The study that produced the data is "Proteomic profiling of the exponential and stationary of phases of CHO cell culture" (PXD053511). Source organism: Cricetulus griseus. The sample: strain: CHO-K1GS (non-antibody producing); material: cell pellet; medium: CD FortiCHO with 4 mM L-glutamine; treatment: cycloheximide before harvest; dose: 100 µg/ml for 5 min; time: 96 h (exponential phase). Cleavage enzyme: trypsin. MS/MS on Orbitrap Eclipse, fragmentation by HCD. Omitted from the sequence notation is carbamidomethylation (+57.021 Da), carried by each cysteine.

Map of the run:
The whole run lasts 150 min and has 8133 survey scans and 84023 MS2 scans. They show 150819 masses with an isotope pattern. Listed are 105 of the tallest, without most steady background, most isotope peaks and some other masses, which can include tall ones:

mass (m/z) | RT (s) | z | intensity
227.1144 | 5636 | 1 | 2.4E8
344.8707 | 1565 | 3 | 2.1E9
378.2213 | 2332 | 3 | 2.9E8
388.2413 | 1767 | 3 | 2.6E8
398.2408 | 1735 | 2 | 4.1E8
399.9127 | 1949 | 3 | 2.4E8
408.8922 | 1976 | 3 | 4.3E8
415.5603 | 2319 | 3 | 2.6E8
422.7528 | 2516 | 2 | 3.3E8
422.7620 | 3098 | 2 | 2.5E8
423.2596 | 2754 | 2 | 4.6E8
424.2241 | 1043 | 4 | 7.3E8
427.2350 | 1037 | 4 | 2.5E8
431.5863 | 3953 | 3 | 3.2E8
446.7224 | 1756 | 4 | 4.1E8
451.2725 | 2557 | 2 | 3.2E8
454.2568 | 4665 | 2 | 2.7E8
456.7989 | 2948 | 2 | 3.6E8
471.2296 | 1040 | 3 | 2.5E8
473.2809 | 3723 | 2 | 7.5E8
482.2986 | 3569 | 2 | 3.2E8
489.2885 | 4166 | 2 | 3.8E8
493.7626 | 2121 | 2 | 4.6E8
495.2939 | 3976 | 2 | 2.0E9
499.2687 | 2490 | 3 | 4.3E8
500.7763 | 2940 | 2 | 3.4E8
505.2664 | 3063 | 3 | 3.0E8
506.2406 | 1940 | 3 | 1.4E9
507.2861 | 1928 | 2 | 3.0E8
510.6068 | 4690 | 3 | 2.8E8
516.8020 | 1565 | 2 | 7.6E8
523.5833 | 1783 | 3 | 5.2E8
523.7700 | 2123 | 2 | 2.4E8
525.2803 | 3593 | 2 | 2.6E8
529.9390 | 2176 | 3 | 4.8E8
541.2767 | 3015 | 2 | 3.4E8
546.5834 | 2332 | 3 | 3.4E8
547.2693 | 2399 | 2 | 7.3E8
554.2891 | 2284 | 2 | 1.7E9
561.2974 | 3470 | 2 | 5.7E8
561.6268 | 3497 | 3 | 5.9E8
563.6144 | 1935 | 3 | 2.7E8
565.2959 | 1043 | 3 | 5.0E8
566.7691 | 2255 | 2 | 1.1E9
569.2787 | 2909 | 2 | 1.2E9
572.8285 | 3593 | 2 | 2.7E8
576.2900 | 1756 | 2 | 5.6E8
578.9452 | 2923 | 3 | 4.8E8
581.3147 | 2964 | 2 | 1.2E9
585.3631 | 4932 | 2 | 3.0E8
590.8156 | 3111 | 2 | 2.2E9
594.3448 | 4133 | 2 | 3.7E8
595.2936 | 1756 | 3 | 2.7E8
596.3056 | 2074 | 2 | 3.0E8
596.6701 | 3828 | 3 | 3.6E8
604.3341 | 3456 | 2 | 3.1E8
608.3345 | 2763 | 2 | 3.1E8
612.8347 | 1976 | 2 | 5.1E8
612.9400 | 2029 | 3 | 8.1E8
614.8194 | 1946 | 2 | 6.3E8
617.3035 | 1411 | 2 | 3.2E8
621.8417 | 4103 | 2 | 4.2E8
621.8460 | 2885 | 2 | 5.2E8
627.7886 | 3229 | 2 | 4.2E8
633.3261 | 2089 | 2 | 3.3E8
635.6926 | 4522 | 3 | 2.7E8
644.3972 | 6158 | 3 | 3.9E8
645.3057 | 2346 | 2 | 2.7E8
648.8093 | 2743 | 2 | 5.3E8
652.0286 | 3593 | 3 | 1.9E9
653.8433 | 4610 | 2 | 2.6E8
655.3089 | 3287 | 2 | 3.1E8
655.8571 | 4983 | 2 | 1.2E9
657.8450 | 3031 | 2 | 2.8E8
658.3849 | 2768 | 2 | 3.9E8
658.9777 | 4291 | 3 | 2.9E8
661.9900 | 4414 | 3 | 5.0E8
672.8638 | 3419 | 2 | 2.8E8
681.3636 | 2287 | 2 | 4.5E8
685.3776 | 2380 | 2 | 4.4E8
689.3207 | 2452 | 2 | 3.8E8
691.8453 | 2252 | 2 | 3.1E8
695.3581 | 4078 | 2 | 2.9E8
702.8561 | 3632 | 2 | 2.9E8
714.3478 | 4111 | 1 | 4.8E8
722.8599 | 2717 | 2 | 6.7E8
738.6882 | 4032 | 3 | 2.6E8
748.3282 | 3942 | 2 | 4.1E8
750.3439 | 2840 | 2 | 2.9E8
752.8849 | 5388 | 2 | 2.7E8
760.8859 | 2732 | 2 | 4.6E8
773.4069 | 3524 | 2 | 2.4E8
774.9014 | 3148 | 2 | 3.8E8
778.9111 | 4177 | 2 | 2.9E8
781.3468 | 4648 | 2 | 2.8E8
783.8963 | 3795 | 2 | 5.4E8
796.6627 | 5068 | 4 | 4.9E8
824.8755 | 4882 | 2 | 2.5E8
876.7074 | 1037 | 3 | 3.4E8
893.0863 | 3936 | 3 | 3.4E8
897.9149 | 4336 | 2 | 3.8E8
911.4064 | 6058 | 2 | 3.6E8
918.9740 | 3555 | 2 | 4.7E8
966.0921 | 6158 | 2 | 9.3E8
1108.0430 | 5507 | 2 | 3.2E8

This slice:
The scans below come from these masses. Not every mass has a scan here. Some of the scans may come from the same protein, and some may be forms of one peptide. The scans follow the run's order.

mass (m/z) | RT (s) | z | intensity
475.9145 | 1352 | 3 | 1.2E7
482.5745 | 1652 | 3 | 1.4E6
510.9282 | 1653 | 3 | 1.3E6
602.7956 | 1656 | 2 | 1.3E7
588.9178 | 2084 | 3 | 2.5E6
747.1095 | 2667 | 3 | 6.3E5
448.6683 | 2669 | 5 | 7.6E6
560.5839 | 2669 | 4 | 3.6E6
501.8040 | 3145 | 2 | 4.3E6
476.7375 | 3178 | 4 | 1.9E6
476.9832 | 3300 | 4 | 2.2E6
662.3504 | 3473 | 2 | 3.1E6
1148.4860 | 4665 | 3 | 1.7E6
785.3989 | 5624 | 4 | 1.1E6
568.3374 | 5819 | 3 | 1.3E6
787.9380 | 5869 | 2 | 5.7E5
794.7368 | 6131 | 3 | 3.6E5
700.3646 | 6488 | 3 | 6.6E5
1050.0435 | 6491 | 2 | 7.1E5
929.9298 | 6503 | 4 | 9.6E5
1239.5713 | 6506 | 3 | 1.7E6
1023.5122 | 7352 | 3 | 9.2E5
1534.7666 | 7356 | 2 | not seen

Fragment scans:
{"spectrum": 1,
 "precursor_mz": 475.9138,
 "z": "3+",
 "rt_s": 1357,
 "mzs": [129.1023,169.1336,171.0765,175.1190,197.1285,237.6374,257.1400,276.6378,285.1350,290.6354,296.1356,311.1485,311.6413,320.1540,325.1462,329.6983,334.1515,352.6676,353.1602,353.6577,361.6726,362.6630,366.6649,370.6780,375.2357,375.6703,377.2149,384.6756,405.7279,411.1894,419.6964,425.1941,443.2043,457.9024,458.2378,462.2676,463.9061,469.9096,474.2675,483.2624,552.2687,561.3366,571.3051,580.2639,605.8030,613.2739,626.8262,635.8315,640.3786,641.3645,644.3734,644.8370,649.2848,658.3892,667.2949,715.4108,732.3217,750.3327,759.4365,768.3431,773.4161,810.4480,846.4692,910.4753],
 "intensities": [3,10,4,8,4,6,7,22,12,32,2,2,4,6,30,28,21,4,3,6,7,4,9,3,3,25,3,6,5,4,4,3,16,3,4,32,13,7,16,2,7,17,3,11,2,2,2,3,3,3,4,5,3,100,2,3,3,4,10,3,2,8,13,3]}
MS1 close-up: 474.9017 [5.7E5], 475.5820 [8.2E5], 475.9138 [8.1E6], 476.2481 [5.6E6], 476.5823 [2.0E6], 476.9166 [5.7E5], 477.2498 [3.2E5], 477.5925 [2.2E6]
Peak annotations: 175.1190 y1 | 375.2357 y3 | 462.2676 y4 | 561.3366 y5 | 658.3892 y6 | 329.6983 y6²⁺ | 759.4365 y7 | 846.4692 y8 | 571.3051 y11²⁺ | 644.8370 y12²⁺ | 285.1350 b2 | 443.2043 b4 | 580.2639 b5 | 290.6354 b5²⁺ | 667.2949 b6 | 334.1515 b6²⁺ | 768.3431 b7 | 384.6756 b7²⁺ | 640.3786 y6-H2O | 641.3645 y6-NH3 | 483.2624 y9-H2O²⁺ | 635.8315 y12-H2O²⁺ | 425.1941 b4-H2O | 649.2848 b6-H2O | 325.1462 b6-H2O²⁺ | 750.3327 b7-H2O | 375.6703 b7-H2O²⁺ | 257.1400 a2 | 552.2687 a5 | 469.9096 precursor-H2O³⁺ | 169.1336 internal PV-CO | 197.1285 internal PV | 296.1356 internal TGH
Peptide matches:
#1 HFTGHSTPVSSLR, probability 99%
Protein: WD repeat-containing protein 43 (Wdr43, A0A8C2QNL9)
Probable second peptide in the scan: LTHYHEGLPTTR/3 at m/z 475.58, with 377.2149 y3 | 474.2675 y4 | 644.3734 y6 | 773.4161 y7 | 910.4753 y8

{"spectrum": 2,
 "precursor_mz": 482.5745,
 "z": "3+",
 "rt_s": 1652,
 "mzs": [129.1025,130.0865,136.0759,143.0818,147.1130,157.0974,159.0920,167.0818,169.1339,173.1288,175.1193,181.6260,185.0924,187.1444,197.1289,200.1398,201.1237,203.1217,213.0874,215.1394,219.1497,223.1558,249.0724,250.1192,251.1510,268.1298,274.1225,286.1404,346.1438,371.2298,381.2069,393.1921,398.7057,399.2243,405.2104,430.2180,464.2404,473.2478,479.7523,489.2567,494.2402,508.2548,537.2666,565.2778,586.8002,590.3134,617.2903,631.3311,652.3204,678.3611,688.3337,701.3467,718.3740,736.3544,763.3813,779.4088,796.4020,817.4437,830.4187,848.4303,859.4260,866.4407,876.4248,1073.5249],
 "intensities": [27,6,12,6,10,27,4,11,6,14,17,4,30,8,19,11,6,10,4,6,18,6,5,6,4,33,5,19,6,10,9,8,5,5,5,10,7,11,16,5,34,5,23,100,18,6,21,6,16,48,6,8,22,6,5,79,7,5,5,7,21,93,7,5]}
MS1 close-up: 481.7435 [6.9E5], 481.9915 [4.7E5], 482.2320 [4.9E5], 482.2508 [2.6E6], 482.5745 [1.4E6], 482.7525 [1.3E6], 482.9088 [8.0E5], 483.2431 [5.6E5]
Peak annotations: 175.1193 y1 | 405.2104 y3 | 617.2903 y5 | 859.4260 y8 | 430.2180 y8²⁺ | 479.7523 y9²⁺ | 1073.5249 y10 | 537.2666 y10²⁺ | 586.8002 y11²⁺ | 652.3204 y12²⁺ | 143.0818 b2 | 274.1225 b3 | 393.1921 y7-NH3²⁺
Peptide matches:
#1 AAMVDVGGKPDTER, probability 99%
Protein: Molybdenum cofactor biosynthesis protein 1 (Mocs1, A0A8C2MQC8)

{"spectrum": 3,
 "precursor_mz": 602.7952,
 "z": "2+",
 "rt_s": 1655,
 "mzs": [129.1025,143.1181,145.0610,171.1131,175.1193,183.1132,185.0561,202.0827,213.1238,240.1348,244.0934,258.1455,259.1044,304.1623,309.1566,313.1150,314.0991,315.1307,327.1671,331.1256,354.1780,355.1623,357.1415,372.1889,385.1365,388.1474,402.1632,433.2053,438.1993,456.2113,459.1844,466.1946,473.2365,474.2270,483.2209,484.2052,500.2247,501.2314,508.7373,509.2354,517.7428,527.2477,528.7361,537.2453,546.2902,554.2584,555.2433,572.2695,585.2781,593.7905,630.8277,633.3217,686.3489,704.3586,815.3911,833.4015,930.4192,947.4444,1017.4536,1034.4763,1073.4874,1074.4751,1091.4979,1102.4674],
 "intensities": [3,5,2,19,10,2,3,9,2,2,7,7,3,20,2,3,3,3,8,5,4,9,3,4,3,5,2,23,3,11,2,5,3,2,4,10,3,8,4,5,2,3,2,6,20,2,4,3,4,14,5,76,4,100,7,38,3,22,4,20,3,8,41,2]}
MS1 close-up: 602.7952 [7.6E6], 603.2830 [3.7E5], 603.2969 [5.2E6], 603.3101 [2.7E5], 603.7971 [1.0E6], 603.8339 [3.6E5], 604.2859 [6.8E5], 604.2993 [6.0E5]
Peak annotations: 175.1193 y1 | 304.1623 y2 | 433.2053 y3 | 546.2902 y4 | 633.3217 y5 | 704.3586 y6 | 833.4015 y7 | 947.4444 y8 | 474.2270 y8²⁺ | 1034.4763 y9 | 517.7428 y9²⁺ | 1091.4979 y10 | 171.1131 b2 | 258.1455 b3 | 372.1889 b4 | 501.2314 b5 | 572.2695 b6 | 686.3489 y6-H2O | 815.3911 y7-H2O | 930.4192 y8-NH3 | 1017.4536 y9-NH3 | 508.7373 y9-H2O²⁺ | 1073.4874 y10-H2O | 1074.4751 y10-NH3 | 537.2453 y10-H2O²⁺ | 240.1348 b3-H2O | 354.1780 b4-H2O | 355.1623 b4-NH3 | 483.2209 b5-H2O | 484.2052 b5-NH3 | 554.2584 b6-H2O | 555.2433 b6-NH3 | 143.1181 a2 | 473.2365 a5 | 593.7905 precursor-H2O²⁺ | 145.0610 internal GS | 202.0827 internal SN | 244.0934 internal NE | 259.1044 internal GSN | 313.1150 internal SNE-H2O | 315.1307 internal NEA | 331.1256 internal SNE | 388.1474 internal GSNE | 402.1632 internal SNEA | 509.2354 y9-H2O²⁺ iso1
Peptide matches:
#1 LGSNEASIEER, probability 99%
Protein: WD repeat-containing protein 43 (Wdr43, A0A8C2QNL9)

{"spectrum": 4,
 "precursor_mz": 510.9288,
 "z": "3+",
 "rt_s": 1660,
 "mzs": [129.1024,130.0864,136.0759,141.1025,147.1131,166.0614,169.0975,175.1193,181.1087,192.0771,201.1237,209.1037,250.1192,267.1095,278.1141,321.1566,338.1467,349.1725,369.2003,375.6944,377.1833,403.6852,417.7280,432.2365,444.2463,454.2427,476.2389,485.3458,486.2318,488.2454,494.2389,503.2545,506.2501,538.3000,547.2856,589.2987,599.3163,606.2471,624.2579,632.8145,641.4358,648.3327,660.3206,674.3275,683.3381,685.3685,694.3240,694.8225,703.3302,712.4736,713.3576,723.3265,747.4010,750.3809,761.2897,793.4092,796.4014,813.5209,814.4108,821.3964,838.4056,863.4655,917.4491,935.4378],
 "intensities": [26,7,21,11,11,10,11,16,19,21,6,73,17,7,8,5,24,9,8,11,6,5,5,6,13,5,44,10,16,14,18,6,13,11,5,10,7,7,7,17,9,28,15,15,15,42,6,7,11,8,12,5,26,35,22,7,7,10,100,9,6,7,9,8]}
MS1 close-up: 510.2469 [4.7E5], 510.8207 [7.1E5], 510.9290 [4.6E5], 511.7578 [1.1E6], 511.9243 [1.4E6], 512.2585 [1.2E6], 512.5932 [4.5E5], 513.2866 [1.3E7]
Peak annotations: none
Peptide matches: no reliable match

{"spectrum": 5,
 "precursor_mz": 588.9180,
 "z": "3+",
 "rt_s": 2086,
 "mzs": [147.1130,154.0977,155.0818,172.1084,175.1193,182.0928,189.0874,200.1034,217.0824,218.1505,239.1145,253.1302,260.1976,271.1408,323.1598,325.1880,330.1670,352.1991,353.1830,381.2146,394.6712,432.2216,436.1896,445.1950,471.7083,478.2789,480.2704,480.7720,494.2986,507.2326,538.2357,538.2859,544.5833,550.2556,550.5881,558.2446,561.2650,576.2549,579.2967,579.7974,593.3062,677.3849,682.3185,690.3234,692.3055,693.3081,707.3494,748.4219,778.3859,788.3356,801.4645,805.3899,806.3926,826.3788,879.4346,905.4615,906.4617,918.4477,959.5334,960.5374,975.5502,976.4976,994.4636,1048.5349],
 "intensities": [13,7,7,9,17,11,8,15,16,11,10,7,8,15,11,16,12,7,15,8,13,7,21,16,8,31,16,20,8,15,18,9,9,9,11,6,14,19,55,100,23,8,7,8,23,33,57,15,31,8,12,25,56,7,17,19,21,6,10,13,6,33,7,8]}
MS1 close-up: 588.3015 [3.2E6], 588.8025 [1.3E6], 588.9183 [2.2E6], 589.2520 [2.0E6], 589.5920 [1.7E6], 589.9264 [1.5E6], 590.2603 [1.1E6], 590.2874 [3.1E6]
Peak annotations: none
Peptide matches: none found
A peptide near this m/z would explain some peaks: QAAVLMEQER/2 at m/z 587.80, with 175.1193 y1 | 200.1034 b2 | 271.1408 b3 | 432.2216 y3 | 561.2650 y4 | 692.3055 y5 | 805.3899 y6

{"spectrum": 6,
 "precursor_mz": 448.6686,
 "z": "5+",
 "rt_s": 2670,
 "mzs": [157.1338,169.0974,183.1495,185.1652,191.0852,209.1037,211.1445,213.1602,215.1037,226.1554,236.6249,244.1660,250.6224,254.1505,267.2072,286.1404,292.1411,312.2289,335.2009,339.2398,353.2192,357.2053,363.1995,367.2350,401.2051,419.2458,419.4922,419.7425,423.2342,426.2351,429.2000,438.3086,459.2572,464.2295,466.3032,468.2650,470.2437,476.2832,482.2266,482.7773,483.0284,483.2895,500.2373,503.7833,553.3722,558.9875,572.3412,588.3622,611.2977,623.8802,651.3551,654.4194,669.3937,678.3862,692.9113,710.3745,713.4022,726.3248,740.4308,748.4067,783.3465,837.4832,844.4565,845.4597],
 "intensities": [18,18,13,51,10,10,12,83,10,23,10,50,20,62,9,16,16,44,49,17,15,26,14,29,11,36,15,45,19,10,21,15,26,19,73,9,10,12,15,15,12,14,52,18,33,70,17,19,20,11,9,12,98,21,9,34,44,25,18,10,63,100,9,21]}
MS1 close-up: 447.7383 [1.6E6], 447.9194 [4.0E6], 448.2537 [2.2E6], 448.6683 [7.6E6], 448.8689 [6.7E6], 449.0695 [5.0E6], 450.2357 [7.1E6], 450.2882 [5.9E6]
Peak annotations: 244.1660 y2 | 459.2572 y4 | 572.3412 y5 | 669.3937 y6 | 335.2009 y6²⁺ | 740.4308 y7 | 837.4832 y8 | 419.2458 y8²⁺ | 483.2895 y9²⁺ | 588.3622 y11²⁺ | 623.8802 y12²⁺ | 558.9875 y16³⁺ | 213.1602 b2 | 312.2289 b3 | 466.3032 b5 | 226.1554 y2-H2O | 692.9113 b14-H2O²⁺ | 185.1652 a2 | 438.3086 a5 | 169.0974 internal AP | 183.1495 internal PI-CO | 209.1037 internal HA | 211.1445 internal PI | 254.1505 internal VPG | 292.1411 internal PGH | 339.2398 internal PIK | 353.2192 internal VPGV | 367.2350 internal LVPG | 426.2351 internal PLSQ | 429.2000 internal PGHH | 500.2373 internal PGHHA
Peptide matches:
#1 VLVPGVPGHHAPIKPAPLSQPK, probability 99%
Protein: WD repeat-containing protein 43 (Wdr43, A0A8C2QNL9)

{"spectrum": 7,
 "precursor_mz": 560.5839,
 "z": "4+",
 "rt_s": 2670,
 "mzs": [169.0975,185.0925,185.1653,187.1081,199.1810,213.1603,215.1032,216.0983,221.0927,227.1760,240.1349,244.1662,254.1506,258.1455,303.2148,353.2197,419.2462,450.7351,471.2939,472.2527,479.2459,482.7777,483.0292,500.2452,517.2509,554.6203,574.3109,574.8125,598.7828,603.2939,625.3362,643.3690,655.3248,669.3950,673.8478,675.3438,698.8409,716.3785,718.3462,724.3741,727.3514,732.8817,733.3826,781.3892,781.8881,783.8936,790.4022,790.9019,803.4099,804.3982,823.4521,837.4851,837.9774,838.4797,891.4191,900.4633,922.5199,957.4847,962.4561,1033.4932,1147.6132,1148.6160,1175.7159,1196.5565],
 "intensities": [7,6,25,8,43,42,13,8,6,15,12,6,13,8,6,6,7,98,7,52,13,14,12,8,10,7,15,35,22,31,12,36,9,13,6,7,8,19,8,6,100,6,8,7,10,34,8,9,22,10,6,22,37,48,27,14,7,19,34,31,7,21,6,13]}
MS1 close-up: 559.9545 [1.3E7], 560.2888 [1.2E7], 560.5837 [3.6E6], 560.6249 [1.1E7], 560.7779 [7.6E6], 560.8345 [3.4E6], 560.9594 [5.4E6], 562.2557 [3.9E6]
Same neutral mass as scan 6, in a different charge state and at about the same time. Shared peaks include that scan's b2, y2, y6, y8 and y8²⁺.
Peak annotations: 244.1662 y2 | 669.3950 y6 | 837.4851 y8 | 419.2462 y8²⁺ | 1175.7159 y11 | 837.9774 y16²⁺ | 643.3690 y19³⁺ | 482.7777 y19⁴⁺ | 213.1603 b2 | 185.1653 a2 | 254.1506 internal VPG | 353.2197 internal VPGV | 483.0292 y19⁴⁺ iso1 | 838.4797 y16²⁺ iso1
Peptide matches:
#1 VLVPGVPGHHAPIKPAPLSQPK, probability 90%
Protein: WD repeat-containing protein 43 (Wdr43, A0A8C2QNL9)
Probable second peptide in the scan: YGPSLMPGGNK/2 at m/z 560.78, with 221.0927 b2 | 472.2527 y5 | 603.2939 y6 | 716.3785 y7 | 803.4099 y8 | 900.4633 y9 | 957.4847 y10

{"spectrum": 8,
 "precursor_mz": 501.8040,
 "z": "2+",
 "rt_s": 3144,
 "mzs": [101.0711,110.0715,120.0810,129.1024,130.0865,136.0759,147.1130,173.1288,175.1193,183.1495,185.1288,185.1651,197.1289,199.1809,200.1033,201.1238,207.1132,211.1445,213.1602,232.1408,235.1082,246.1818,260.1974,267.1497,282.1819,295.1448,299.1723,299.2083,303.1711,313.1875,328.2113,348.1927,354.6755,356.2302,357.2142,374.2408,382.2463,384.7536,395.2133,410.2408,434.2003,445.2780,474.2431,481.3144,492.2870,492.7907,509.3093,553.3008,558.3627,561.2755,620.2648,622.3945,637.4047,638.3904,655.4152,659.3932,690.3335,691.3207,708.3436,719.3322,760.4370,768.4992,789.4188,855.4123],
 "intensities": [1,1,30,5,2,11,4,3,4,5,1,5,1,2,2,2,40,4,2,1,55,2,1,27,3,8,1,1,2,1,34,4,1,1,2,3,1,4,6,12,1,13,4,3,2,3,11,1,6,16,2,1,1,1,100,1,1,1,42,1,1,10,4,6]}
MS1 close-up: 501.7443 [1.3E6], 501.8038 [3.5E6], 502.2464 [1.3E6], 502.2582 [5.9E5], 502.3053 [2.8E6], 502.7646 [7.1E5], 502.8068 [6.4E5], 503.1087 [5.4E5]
Peak annotations: 147.1130 y1 | 246.1818 y2 | 374.2408 y3 | 445.2780 y4 | 558.3627 y5 | 655.4152 y6 | 328.2113 y6²⁺ | 768.4992 y7 | 384.7536 y7²⁺ | 235.1082 b2 | 348.1927 b3 | 129.1024 y1-H2O | 130.0865 y1-NH3 | 356.2302 y3-H2O | 357.2142 y3-NH3 | 638.3904 y6-NH3 | 207.1132 a2 | 183.1495 internal IP-CO | 185.1288 internal IA | 200.1033 internal AQ | 211.1445 internal IP | 282.1819 internal PIA | 299.1723 internal AQV | 313.1875 internal IAQ | 410.2408 internal PIAQ | 509.3093 internal PIAQV | 101.0711 immonium Q | 136.0759 immonium Y
Peptide matches:
#1 AYIPIAQVK, probability 99%
Protein: Transmembrane glycoprotein NMB (Gpnmb, A0A9J7GFP8)
Probable second peptide in the scan: FFFSNQGR/2 at m/z 501.74, with 175.1193 y1 | 232.1408 y2 | 295.1448 b2 | 474.2431 y4 | 561.2755 y5 | 708.3436 y6 | 855.4123 y7

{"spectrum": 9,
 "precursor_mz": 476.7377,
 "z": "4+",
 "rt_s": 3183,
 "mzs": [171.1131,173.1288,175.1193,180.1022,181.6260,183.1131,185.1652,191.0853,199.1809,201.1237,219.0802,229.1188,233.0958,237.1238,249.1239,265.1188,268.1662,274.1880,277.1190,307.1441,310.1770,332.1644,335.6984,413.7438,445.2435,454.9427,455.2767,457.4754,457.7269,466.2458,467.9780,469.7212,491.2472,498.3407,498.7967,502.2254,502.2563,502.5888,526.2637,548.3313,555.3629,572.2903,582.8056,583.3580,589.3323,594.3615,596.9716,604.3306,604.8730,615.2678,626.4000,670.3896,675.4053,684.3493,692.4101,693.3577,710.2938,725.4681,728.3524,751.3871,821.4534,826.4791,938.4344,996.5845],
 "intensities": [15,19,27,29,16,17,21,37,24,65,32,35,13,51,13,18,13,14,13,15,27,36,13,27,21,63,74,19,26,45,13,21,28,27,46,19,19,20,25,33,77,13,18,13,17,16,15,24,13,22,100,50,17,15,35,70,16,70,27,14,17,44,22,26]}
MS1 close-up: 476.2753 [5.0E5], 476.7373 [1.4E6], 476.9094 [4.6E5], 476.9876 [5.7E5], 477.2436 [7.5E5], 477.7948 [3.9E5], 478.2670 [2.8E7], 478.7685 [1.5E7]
Peak annotations: 307.1441 y2 | 615.2678 y5 | 728.3524 y6 | 684.3493 y11²⁺ | 502.2563 y12³⁺ | 596.9716 y15³⁺ | 693.3577 b12-H2O²⁺ | 502.5888 y12³⁺ iso1
Peptide matches:
#1 DGQVHLFEHILNGHCK, probability 90%
Protein: WD repeat-containing protein 43 (Wdr43, A0A8C2QNL9)

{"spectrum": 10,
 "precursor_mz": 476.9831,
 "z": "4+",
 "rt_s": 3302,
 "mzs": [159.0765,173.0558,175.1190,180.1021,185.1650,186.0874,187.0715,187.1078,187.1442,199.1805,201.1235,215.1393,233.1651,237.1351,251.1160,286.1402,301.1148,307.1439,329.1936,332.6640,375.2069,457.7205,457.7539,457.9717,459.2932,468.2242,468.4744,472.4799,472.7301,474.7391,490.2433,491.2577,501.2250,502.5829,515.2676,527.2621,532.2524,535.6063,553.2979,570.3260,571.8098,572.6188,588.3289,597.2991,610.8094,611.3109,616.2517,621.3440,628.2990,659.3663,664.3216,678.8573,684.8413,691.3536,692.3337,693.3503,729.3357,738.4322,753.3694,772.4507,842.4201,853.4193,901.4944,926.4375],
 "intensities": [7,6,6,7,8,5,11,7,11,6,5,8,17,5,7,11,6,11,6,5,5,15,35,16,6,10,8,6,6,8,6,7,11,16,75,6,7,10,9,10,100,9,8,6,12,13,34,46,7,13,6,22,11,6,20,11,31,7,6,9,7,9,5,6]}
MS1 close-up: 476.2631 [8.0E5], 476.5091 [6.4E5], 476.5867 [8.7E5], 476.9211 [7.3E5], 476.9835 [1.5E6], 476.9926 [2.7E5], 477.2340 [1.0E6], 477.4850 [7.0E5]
Compared with scan 9, the neutral mass is about 0.98 Da heavier. Shared peaks include that scan's y2. Shifted by that mass, divided by the ion's charge: scan 9's y5 to 616.2517, y6 to 729.3357, y11²⁺ to 684.8413, y12³⁺ to 502.5829, y15³⁺ to 597.2991.
Peak annotations: 307.1439 y2 | 501.2250 y4 | 251.1160 y4²⁺ | 616.2517 y5 | 729.3357 y6 | 842.4201 y7 | 490.2433 y8²⁺ | 628.2990 y10²⁺ | 684.8413 y11²⁺ | 753.3694 y12²⁺ | 502.5829 y12³⁺ | 535.6063 y13³⁺ | 597.2991 y15³⁺ | 173.0558 b2 | 301.1148 b3 | 926.4375 b8 | 532.2524 b9²⁺ | 472.4799 precursor-H2O⁴⁺ | 472.7301 precursor-NH3⁴⁺ | 286.1402 internal LN[+0.9840]G | 527.2621 internal HLFE
Peptide matches:
#1 DGQVHLFEHILN[+0.9840]GHCK, probability 99%
Protein: WD repeat-containing protein 43 (Wdr43, A0A8C2QNL9)

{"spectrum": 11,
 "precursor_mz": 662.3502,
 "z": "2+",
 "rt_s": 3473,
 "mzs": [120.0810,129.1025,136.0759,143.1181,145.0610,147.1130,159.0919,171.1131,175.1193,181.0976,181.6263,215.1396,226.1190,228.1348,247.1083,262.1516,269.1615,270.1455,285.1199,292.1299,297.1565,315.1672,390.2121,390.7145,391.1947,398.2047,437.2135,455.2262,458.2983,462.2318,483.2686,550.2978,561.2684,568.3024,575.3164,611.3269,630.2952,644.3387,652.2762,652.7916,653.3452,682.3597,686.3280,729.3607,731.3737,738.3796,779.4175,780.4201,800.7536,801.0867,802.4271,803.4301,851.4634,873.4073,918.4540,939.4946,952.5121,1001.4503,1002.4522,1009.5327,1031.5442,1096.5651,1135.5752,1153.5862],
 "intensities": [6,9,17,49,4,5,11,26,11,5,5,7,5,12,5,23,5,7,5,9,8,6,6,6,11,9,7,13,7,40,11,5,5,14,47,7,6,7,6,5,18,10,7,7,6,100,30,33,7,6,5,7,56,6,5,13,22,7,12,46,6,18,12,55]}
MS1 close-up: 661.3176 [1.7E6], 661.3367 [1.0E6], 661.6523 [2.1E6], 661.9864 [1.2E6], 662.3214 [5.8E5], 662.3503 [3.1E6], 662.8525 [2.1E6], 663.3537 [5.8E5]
Peak annotations: 175.1193 y1 | 262.1516 y2 | 391.1947 y3 | 462.2318 y4 | 575.3164 y5 | 738.3796 y6 | 851.4634 y7 | 952.5121 y8 | 1009.5327 y9 | 1096.5651 y10 | 1153.5862 y11 | 171.1131 b2 | 228.1348 b3 | 315.1672 b4 | 1135.5752 y11-H2O | 297.1565 b4-H2O | 455.2262 b6-H2O | 731.3737 b8-H2O | 143.1181 a2 | 653.3452 precursor-H2O²⁺ | 145.0610 internal GS | 215.1396 internal TL | 136.0759 immonium Y
Peptide matches:
#1 GLGSGTLYIAESR, probability 99%
Protein: Methylosome subunit pICln (Clns1a, G3I5E0)

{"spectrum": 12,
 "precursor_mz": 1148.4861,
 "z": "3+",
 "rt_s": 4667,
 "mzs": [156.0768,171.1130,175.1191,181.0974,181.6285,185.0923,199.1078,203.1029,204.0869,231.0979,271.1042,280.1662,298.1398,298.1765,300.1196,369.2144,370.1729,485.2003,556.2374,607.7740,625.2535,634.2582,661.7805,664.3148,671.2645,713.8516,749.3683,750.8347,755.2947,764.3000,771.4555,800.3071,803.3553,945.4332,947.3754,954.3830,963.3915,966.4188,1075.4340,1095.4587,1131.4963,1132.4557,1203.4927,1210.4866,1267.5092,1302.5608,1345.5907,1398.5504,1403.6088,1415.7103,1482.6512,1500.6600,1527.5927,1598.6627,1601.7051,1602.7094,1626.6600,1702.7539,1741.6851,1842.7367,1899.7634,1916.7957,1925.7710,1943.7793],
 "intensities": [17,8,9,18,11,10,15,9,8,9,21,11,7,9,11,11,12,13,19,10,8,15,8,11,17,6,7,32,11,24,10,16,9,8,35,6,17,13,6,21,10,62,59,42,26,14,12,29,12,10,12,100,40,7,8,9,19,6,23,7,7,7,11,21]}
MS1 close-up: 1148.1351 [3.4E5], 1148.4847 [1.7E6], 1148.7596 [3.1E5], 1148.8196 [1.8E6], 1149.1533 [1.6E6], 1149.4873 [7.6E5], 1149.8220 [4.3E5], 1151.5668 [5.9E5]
Peak annotations: 156.0768 y1 | 271.1042 y2 | 370.1729 y3 | 485.2003 y4 | 556.2374 y5 | 671.2645 y6 | 800.3071 y7 | 947.3754 y8 | 1075.4340 y9 | 1132.4557 y10 | 1203.4927 y11 | 1302.5608 y12 | 1403.6088 y13 | 1500.6600 y14 | 750.8347 y14²⁺ | 1601.7051 y15 | 1702.7539 y16 | 231.0979 b2 | 803.3553 b7 | 966.4188 b8 | 1095.4587 b9 | 1210.4866 b10 | 1267.5092 b11 | 634.2582 b11²⁺ | 1398.5504 b12 | 1527.5927 b13 | 764.3000 b13²⁺ | 1626.6600 b14 | 1741.6851 b15 | 1842.7367 b16 | 1943.7793 b17 | 1482.6512 y14-H2O | 1598.6627 y29-NH3²⁺ | 625.2535 b11-H2O²⁺ | 755.2947 b13-H2O²⁺ | 1925.7710 b17-H2O | 963.3915 b17-H2O²⁺ | 203.1029 a2 | 171.1130 internal VA | 181.0974 internal TP-H2O | 199.1078 internal TP | 280.1662 internal PTV-H2O | 298.1765 internal PTV | 369.2144 internal PTVA | 1602.7094 y15 iso1
Peptide matches:
#1 TEDSVRDYEDGMEVDTTPTVAGQFEDADVDH, probability 99%
Protein: Methylosome subunit pICln (Clns1a, G3I5E0)

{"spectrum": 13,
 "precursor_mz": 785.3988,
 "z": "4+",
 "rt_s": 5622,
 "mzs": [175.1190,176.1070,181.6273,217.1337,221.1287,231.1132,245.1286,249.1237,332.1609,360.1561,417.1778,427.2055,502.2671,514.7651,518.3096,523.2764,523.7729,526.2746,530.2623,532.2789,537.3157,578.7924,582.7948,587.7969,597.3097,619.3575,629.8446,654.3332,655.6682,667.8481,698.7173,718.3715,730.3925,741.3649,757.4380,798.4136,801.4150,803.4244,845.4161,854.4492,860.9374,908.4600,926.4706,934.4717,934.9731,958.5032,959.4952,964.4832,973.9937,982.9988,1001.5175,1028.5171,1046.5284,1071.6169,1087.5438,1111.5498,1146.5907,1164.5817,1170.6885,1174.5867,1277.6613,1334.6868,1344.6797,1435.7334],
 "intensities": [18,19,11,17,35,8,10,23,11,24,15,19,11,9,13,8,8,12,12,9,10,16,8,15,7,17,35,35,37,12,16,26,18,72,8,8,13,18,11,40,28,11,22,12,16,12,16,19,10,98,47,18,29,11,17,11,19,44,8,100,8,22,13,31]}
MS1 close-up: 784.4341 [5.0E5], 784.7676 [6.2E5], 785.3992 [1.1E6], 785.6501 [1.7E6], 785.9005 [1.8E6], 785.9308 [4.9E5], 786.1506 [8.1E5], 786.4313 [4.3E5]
Peak annotations: 175.1190 y1 | 427.2055 y3 | 526.2746 y4 | 597.3097 y5 | 654.3332 y6 | 741.3649 y7 | 854.4492 y8 | 1001.5175 y9 | 1164.5817 y10 | 582.7948 y10²⁺ | 1277.6613 y11 | 1334.6868 y12 | 667.8481 y12²⁺ | 1435.7334 y13 | 718.3715 y13²⁺ | 803.4244 y15²⁺ | 860.9374 y16²⁺ | 934.4717 y17²⁺ | 982.9988 y18²⁺ | 655.6682 y18³⁺ | 249.1237 b2 | 619.3575 b5 | 959.4952 b8 | 1046.5284 b9 | 523.7729 b9²⁺ | 1174.5867 b10 | 587.7969 b10²⁺ | 973.9937 y18-H2O²⁺ | 231.1132 b2-H2O | 332.1609 b3-H2O | 1028.5171 b9-H2O | 514.7651 b9-H2O²⁺ | 578.7924 b10-H2O²⁺ | 221.1287 a2 | 1146.5907 a10 | 217.1337 internal PF-CO | 245.1286 internal PF | 360.1561 internal PFD | 417.1778 internal PFDG | 530.2623 internal PFDGI | 934.9731 y17²⁺ iso1
Peptide matches:
#1 FTTIRPNESQPFDGITGLYFLSGAVHDR, probability 99%
Protein: WD repeat-containing protein 43 (Wdr43, A0A8C2QNL9)

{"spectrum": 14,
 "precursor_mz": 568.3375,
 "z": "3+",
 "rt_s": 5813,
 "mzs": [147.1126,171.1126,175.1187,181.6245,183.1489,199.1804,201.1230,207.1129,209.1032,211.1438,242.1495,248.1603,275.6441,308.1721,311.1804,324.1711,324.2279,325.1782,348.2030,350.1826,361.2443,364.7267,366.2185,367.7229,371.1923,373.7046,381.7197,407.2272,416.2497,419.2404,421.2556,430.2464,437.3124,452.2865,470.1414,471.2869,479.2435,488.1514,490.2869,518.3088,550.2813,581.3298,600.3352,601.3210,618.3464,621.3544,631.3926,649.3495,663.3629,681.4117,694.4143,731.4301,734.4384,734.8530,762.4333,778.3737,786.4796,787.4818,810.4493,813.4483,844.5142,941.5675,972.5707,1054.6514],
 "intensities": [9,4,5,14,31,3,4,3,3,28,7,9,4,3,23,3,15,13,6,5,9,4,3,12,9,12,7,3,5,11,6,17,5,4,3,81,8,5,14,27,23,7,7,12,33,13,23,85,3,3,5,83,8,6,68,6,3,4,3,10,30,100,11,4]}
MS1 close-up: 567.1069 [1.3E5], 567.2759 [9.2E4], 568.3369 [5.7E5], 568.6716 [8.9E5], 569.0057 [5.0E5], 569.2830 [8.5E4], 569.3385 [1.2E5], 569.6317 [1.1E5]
Peak annotations: 147.1126 y1 | 248.1603 y2 | 361.2443 y3 | 490.2869 y4 | 618.3464 y5 | 731.4301 y6 | 366.2185 y6²⁺ | 844.5142 y7 | 941.5675 y8 | 471.2869 y8²⁺ | 1054.6514 y9 | 681.4117 y12²⁺ | 786.4796 y14²⁺ | 479.2435 b4 | 550.2813 b5 | 275.6441 b5²⁺ | 649.3495 b6 | 325.1782 b6²⁺ | 762.4333 b7 | 381.7197 b7²⁺ | 430.2464 b8²⁺ | 972.5707 b9 | 600.3352 y5-H2O | 601.3210 y5-NH3 | 324.1711 b3-H2O | 663.3629 b12-NH3²⁺ | 621.3544 a6 | 734.4384 a7 | 171.1126 internal AV | 183.1489 internal PL-CO | 209.1032 internal HA | 211.1438 internal PL | 242.1495 internal LQ | 308.1721 internal HAV | 324.2279 internal IPL | 348.2030 internal PLH | 371.1923 internal LQE | 419.2404 internal PLHA | 421.2556 internal LHAV | 437.3124 internal IPLL | 452.2865 internal PLLQ | 518.3088 internal PLHAV | 581.3298 internal PLLQE | 631.3926 internal PLHAVI | 694.4143 internal PLLQEL
Peptide matches:
#1 MPLHAVIPLLQELTK, probability 99%
Protein: WD repeat-containing protein 43 (Wdr43, A0A8C2QNL9)

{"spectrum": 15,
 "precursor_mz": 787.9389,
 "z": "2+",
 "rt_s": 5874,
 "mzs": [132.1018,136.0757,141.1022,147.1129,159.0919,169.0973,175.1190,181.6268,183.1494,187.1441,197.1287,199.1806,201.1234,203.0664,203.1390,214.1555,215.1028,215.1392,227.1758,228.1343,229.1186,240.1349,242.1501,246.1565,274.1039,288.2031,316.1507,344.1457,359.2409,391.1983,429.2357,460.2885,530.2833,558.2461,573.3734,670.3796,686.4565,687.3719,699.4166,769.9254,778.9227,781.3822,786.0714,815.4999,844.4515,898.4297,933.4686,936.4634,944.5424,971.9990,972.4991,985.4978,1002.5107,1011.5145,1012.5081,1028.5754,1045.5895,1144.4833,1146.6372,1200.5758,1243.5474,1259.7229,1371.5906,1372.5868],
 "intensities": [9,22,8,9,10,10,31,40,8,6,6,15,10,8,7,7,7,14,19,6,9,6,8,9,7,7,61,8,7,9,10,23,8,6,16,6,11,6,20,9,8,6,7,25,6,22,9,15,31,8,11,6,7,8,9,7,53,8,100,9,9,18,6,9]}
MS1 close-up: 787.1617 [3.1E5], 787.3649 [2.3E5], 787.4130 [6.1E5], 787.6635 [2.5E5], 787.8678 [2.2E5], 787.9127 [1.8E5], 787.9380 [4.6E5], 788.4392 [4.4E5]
Peak annotations: 175.1190 y1 | 246.1565 y2 | 359.2409 y3 | 460.2885 y4 | 573.3734 y5 | 686.4565 y6 | 815.4999 y7 | 944.5424 y8 | 1045.5895 y9 | 1146.6372 y10 | 1259.7229 y11 | 203.0664 b2 | 316.1507 b3 | 429.2357 b4 | 530.2833 b5 | 187.1441 internal LT-CO | 197.1287 internal LT-H2O | 199.1806 internal LL-CO | 201.1234 internal DL-CO | 215.1392 internal LT | 227.1758 internal LL | 229.1186 internal DL
Peptide matches:
#1 SDLLTTEEILTLAR, probability 99%
Protein: Molybdenum cofactor biosynthesis protein 1 (Mocs1, A0A8C2MQC8)

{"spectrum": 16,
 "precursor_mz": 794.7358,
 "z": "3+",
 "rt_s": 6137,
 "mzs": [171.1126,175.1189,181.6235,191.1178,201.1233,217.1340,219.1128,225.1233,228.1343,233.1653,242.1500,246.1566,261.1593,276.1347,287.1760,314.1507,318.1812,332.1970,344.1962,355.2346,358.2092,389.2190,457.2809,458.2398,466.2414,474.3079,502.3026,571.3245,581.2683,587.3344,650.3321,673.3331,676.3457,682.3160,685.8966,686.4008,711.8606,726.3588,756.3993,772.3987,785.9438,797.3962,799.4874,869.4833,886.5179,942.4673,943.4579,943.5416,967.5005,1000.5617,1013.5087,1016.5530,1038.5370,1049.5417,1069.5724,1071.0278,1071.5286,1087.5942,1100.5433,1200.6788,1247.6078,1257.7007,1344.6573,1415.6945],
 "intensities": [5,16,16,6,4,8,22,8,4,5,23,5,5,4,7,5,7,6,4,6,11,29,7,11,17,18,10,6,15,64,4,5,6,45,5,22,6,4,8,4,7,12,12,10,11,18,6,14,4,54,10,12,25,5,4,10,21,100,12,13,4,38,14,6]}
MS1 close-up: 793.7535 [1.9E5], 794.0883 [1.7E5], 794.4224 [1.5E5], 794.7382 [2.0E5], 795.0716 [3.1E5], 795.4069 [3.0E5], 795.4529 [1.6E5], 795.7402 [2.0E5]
Peak annotations: 175.1189 y1 | 466.2414 y4 | 581.2683 y5 | 682.3160 y6 | 942.4673 y8 | 1013.5087 y9 | 1100.5433 y10 | 1247.6078 y11 | 1344.6573 y12 | 1415.6945 y13 | 1071.0278 y19²⁺ | 242.1500 b2 | 389.2190 b3 | 502.3026 b4 | 967.5005 b8 | 1038.5370 b9 | 225.1233 b2-NH3 | 676.3457 b12-H2O²⁺ | 711.8606 b13-H2O²⁺ | 474.3079 a4 | 1071.5286 y19²⁺ iso1
Peptide matches:
#1 LQFLQEHAAPFSAFLTDSFGR, probability 99%
Protein: Molybdenum cofactor biosynthesis protein 1 (Mocs1, A0A8C2MQC8)
Probable second peptide in the scan: FALGLSGGSLVPMLAR/2 at m/z 794.95, with 219.1128 b2 | 246.1566 y2 | 332.1970 b3 | 587.3344 y5 | 686.4008 y6 | 799.4874 y7 | 886.5179 y8 | 943.5416 y9 | 1000.5617 y10 | 1087.5942 y11 | 1200.6788 y12 | 1257.7007 y13

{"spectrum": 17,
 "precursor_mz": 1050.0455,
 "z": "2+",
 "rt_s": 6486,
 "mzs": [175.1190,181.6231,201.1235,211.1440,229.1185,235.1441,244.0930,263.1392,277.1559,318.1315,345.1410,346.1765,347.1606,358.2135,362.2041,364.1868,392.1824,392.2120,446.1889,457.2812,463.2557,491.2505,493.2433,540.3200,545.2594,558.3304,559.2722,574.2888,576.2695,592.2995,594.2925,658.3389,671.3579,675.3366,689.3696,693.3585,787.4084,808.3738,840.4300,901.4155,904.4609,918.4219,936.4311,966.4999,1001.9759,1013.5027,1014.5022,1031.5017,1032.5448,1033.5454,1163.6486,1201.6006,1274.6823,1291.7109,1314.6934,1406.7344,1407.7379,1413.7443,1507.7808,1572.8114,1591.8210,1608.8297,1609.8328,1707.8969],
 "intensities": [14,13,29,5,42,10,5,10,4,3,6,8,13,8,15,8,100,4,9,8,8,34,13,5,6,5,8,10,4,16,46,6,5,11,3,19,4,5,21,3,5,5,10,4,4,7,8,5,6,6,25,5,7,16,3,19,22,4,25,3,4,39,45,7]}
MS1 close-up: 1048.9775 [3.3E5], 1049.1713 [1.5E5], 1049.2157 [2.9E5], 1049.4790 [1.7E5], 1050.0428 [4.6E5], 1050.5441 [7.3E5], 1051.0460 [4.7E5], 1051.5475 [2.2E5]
Peak annotations: 362.2041 y3 | 493.2433 y4 | 594.2925 y5 | 840.4300 y7 | 1163.6486 y10 | 1291.7109 y11 | 1507.7808 y13 | 1608.8297 y14 | 1707.8969 y15 | 229.1185 b2 | 392.1824 b3 | 491.2505 b4 | 592.2995 b5 | 808.3738 b7 | 936.4311 b8 | 1406.7344 b12 | 1033.5454 y9-NH3 | 1274.6823 y11-NH3 | 1591.8210 y14-NH3 | 574.2888 b5-H2O | 675.3366 b6-H2O | 918.4219 b8-H2O | 1031.5017 b9-H2O | 201.1235 a2 | 364.1868 a3 | 463.2557 a4 | 211.1440 internal IP | 235.1441 internal YV-CO | 244.0930 internal DQ | 263.1392 internal YV | 277.1559 internal IY | 318.1315 internal TTD | 345.1410 internal TDQ | 358.2135 internal PIF | 446.1889 internal TTDQ | 457.2812 internal PIFV | 558.3304 internal PIFVT | 689.3696 internal PIFVTM | 1407.7379 b12 iso1 | 1609.8328 y14 iso1
Peptide matches:
#1 DIYVTTDQIPIFVTMSQK, probability 99%
Protein: Transmembrane glycoprotein NMB (Gpnmb, A0A9J7GFP8)

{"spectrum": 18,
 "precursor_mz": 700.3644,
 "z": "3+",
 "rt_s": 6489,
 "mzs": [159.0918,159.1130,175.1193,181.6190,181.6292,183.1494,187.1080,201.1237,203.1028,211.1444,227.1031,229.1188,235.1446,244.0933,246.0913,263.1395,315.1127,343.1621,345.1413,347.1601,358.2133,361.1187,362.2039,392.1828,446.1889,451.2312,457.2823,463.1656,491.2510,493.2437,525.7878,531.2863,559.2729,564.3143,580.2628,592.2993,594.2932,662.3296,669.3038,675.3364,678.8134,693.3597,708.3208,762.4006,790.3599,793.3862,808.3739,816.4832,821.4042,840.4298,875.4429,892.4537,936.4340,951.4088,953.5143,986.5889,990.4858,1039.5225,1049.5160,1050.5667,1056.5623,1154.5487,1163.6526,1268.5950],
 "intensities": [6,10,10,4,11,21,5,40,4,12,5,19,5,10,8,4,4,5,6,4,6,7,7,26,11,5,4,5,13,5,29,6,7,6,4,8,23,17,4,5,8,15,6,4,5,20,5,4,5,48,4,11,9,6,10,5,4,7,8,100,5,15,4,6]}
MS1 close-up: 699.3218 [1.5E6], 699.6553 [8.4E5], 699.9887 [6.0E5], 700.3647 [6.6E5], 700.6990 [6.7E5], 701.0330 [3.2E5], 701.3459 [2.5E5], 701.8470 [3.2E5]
The same neutral mass as scan 17, at another charge and at about the same time. The peaks in common include that scan's b5, b7, b8, y3, y4, y5, y7 and y10.
Peak annotations: 362.2039 y3 | 493.2437 y4 | 594.2932 y5 | 693.3597 y6 | 840.4298 y7 | 953.5143 y8 | 1050.5667 y9 | 525.7878 y9²⁺ | 1163.6526 y10 | 229.1188 b2 | 392.1828 b3 | 491.2510 b4 | 592.2993 b5 | 808.3739 b7 | 936.4340 b8 | 1049.5160 b9 | 675.3364 b6-H2O | 790.3599 b7-H2O | 201.1237 a2 | 183.1494 internal IP-CO | 203.1028 internal TT | 211.1444 internal IP | 235.1446 internal YV-CO | 244.0933 internal DQ | 263.1395 internal YV | 345.1413 internal TDQ | 358.2133 internal PIF | 446.1889 internal TTDQ | 457.2823 internal PIFV
Peptide matches:
#1 DIYVTTDQIPIFVTMSQK, probability 99%
Protein: Transmembrane glycoprotein NMB (Gpnmb, A0A9J7GFP8)

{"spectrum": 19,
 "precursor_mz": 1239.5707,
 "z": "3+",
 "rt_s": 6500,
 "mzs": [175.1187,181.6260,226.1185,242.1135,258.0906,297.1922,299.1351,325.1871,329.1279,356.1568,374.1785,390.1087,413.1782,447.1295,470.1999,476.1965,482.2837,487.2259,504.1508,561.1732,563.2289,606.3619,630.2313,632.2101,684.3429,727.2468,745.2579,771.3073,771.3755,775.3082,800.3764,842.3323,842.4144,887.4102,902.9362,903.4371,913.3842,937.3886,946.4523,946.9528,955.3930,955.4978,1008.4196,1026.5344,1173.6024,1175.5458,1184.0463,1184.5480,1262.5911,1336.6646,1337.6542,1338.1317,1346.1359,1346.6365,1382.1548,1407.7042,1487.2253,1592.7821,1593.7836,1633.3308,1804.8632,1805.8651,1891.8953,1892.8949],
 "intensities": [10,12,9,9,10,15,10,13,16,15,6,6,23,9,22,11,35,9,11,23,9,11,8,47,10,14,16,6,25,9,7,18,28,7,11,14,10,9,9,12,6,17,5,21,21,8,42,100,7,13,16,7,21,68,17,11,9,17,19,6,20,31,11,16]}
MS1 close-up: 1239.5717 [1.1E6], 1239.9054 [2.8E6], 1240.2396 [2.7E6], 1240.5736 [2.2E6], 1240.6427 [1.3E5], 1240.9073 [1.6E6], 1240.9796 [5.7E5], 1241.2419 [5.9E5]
Peak annotations: 175.1187 y1 | 482.2837 y4 | 684.3429 y6 | 771.3755 y7 | 842.4144 y8 | 955.4978 y9 | 1026.5344 y10 | 1173.6024 y11 | 1336.6646 y12 | 1407.7042 y13 | 1592.7821 y15 | 1804.8632 y17 | 902.9362 y17²⁺ | 1891.8953 y18 | 946.4523 y18²⁺ | 1184.0463 y22²⁺ | 1346.1359 y26²⁺ | 242.1135 b3 | 299.1351 b4 | 356.1568 b5 | 413.1782 b6 | 470.1999 b7 | 630.2313 b8 | 745.2579 b9 | 955.3930 b11 | 727.2468 b9-H2O | 937.3886 b11-H2O | 1008.4196 b12-H2O | 226.1185 internal PAG | 258.0906 internal PC | 325.1871 internal PAGV | 329.1279 internal PCA | 390.1087 internal GGCD | 476.1965 internal PCAF | 563.2289 internal PCAFS | 903.4371 y17²⁺ iso1 | 946.9528 y18²⁺ iso1 | 1184.5480 y22²⁺ iso1 | 1593.7836 y15 iso1 | 1805.8651 y17 iso1 | 1892.8949 y18 iso1
Peptide matches:
#1 [+42.0106]-AAGGGGGCDPLAPAGVPCAFSPDGQAYFALASSDGHLR, probability 99%
Protein: WD repeat-containing protein 43 (Wdr43, A0A8C2QNL9)

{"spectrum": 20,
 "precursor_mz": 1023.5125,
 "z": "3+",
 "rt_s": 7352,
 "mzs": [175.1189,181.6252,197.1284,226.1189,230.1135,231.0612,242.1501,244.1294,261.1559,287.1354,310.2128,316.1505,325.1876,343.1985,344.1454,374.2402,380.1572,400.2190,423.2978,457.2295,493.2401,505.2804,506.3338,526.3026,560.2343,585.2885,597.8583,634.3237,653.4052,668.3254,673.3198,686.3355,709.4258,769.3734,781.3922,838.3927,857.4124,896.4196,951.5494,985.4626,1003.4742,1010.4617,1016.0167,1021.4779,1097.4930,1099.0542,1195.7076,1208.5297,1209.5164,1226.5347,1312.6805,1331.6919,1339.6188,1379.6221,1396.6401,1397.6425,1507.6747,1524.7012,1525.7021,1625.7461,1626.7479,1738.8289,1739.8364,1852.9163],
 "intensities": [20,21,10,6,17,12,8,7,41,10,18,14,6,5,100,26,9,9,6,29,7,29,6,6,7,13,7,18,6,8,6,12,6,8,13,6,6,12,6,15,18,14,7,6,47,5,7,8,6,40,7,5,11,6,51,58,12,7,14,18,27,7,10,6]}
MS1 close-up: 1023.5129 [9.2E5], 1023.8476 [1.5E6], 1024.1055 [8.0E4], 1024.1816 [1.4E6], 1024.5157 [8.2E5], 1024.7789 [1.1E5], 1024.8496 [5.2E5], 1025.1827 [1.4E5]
Peak annotations: 261.1559 y2 | 374.2402 y3 | 505.2804 y4 | 634.3237 y5 | 781.3922 y6 | 896.4196 y7 | 1010.4617 y8 | 1097.4930 y9 | 1226.5347 y10 | 1339.6188 y11 | 1396.6401 y12 | 1524.7012 y13 | 1625.7461 y14 | 1738.8289 y15 | 231.0612 b2 | 344.1454 b3 | 457.2295 b4 | 585.2885 b5 | 686.3355 b6 | 1021.4779 b9 | 244.1294 y2-NH3 | 1208.5297 y10-H2O | 1209.5164 y10-NH3 | 1379.6221 y12-NH3 | 1507.6747 y13-NH3 | 1016.0167 y18-NH3²⁺ | 668.3254 b6-H2O | 769.3734 b7-H2O | 1003.4742 b9-H2O | 1312.6805 b12-H2O | 316.1505 a3 | 197.1284 internal PV | 230.1135 internal QT | 242.1501 internal LQ | 287.1354 internal TQG | 310.2128 internal PVL | 325.1876 internal LQT-H2O | 343.1985 internal LQT | 400.2190 internal LTQG | 423.2978 internal PVLL | 1397.6425 y12 iso1 | 1626.7479 y14 iso1 | 1739.8364 y15 iso1
Peptide matches:
#1 DDLLQTTSFPVLLTQGLESNDFEMLNK, probability 99%
Protein: WD repeat-containing protein 43 (Wdr43, A0A8C2QNL9)

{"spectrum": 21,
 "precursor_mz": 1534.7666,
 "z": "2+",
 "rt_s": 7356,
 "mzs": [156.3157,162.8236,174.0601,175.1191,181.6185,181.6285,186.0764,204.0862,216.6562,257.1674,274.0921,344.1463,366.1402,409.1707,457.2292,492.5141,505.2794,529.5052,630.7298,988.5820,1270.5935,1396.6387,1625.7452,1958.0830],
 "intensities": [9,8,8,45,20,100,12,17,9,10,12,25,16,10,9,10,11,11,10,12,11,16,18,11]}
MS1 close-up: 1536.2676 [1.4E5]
Same neutral mass as scan 20, at another charge and at about the same time. The peaks in common include scan 20's b3, b4, y4, y12 and y14.
Peak annotations: 505.2794 y4 | 1396.6387 y12 | 1625.7452 y14 | 344.1463 b3 | 457.2292 b4
Peptide matches:
#1 DDLLQTTSFPVLLTQGLESNDFEMLNK, probability 60%
Protein: WD repeat-containing protein 43 (Wdr43, A0A8C2QNL9), if the peptide is right

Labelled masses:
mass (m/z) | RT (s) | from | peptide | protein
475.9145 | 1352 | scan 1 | HFTGHSTPVSSLR | Wdr43
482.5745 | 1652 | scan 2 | AAMVDVGGKPDTER | Mocs1
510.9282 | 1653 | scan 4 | unknown | -
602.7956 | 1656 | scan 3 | LGSNEASIEER | Wdr43
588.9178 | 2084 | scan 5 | unknown | -
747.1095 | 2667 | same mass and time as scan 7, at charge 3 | VLVPGVPGHHAPIKPAPLSQPK | Wdr43
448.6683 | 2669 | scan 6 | VLVPGVPGHHAPIKPAPLSQPK | Wdr43
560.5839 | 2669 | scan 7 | VLVPGVPGHHAPIKPAPLSQPK | Wdr43
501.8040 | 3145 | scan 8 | AYIPIAQVK | Gpnmb
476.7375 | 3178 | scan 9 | DGQVHLFEHILNGHCK | Wdr43
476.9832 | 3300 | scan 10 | DGQVHLFEHILN[+0.9840]GHCK | Wdr43
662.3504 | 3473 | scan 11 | GLGSGTLYIAESR | Clns1a
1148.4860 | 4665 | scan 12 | TEDSVRDYEDGMEVDTTPTVAGQFEDADVDH | Clns1a
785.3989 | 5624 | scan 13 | FTTIRPNESQPFDGITGLYFLSGAVHDR | Wdr43
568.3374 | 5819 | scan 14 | MPLHAVIPLLQELTK | Wdr43
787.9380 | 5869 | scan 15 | SDLLTTEEILTLAR | Mocs1
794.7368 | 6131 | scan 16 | LQFLQEHAAPFSAFLTDSFGR | Mocs1
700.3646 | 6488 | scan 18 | DIYVTTDQIPIFVTMSQK | Gpnmb
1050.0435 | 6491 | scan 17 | DIYVTTDQIPIFVTMSQK | Gpnmb
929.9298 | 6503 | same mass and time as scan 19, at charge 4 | [+42.0106]-AAGGGGGCDPLAPAGVPCAFSPDGQAYFALASSDGHLR | Wdr43
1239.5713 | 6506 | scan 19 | [+42.0106]-AAGGGGGCDPLAPAGVPCAFSPDGQAYFALASSDGHLR | Wdr43
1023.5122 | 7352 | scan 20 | DDLLQTTSFPVLLTQGLESNDFEMLNK | Wdr43
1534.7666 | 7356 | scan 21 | DDLLQTTSFPVLLTQGLESNDFEMLNK (uncertain) | Wdr43, if the peptide is right

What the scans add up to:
- Scans 1, 3, 6, 7, 9, 10, 13, 14, 19 and 20: 8 peptides of WD repeat-containing protein 43 (Wdr43, A0A8C2QNL9). These scans cover residues 2-39, 203-243, 292-307, 402-423, 431-441, 454-480 and 497-511 of its 679 residues. Scan 21 may belong here too.
- Scans 2, 15 and 16: 3 peptides of Molybdenum cofactor biosynthesis protein 1 (Mocs1, A0A8C2MQC8). These scans cover residues 47-67, 99-112 and 491-504 of its 636 residues.
- Scans 8, 17 and 18: 2 peptides of Transmembrane glycoprotein NMB (Gpnmb, A0A9J7GFP8). These scans cover residues 219-245 of its 640 residues.
- Scans 11 and 12: 2 peptides of Methylosome subunit pICln (Clns1a, G3I5E0). These scans cover residues 31-43 and 206-236 of its 236 residues.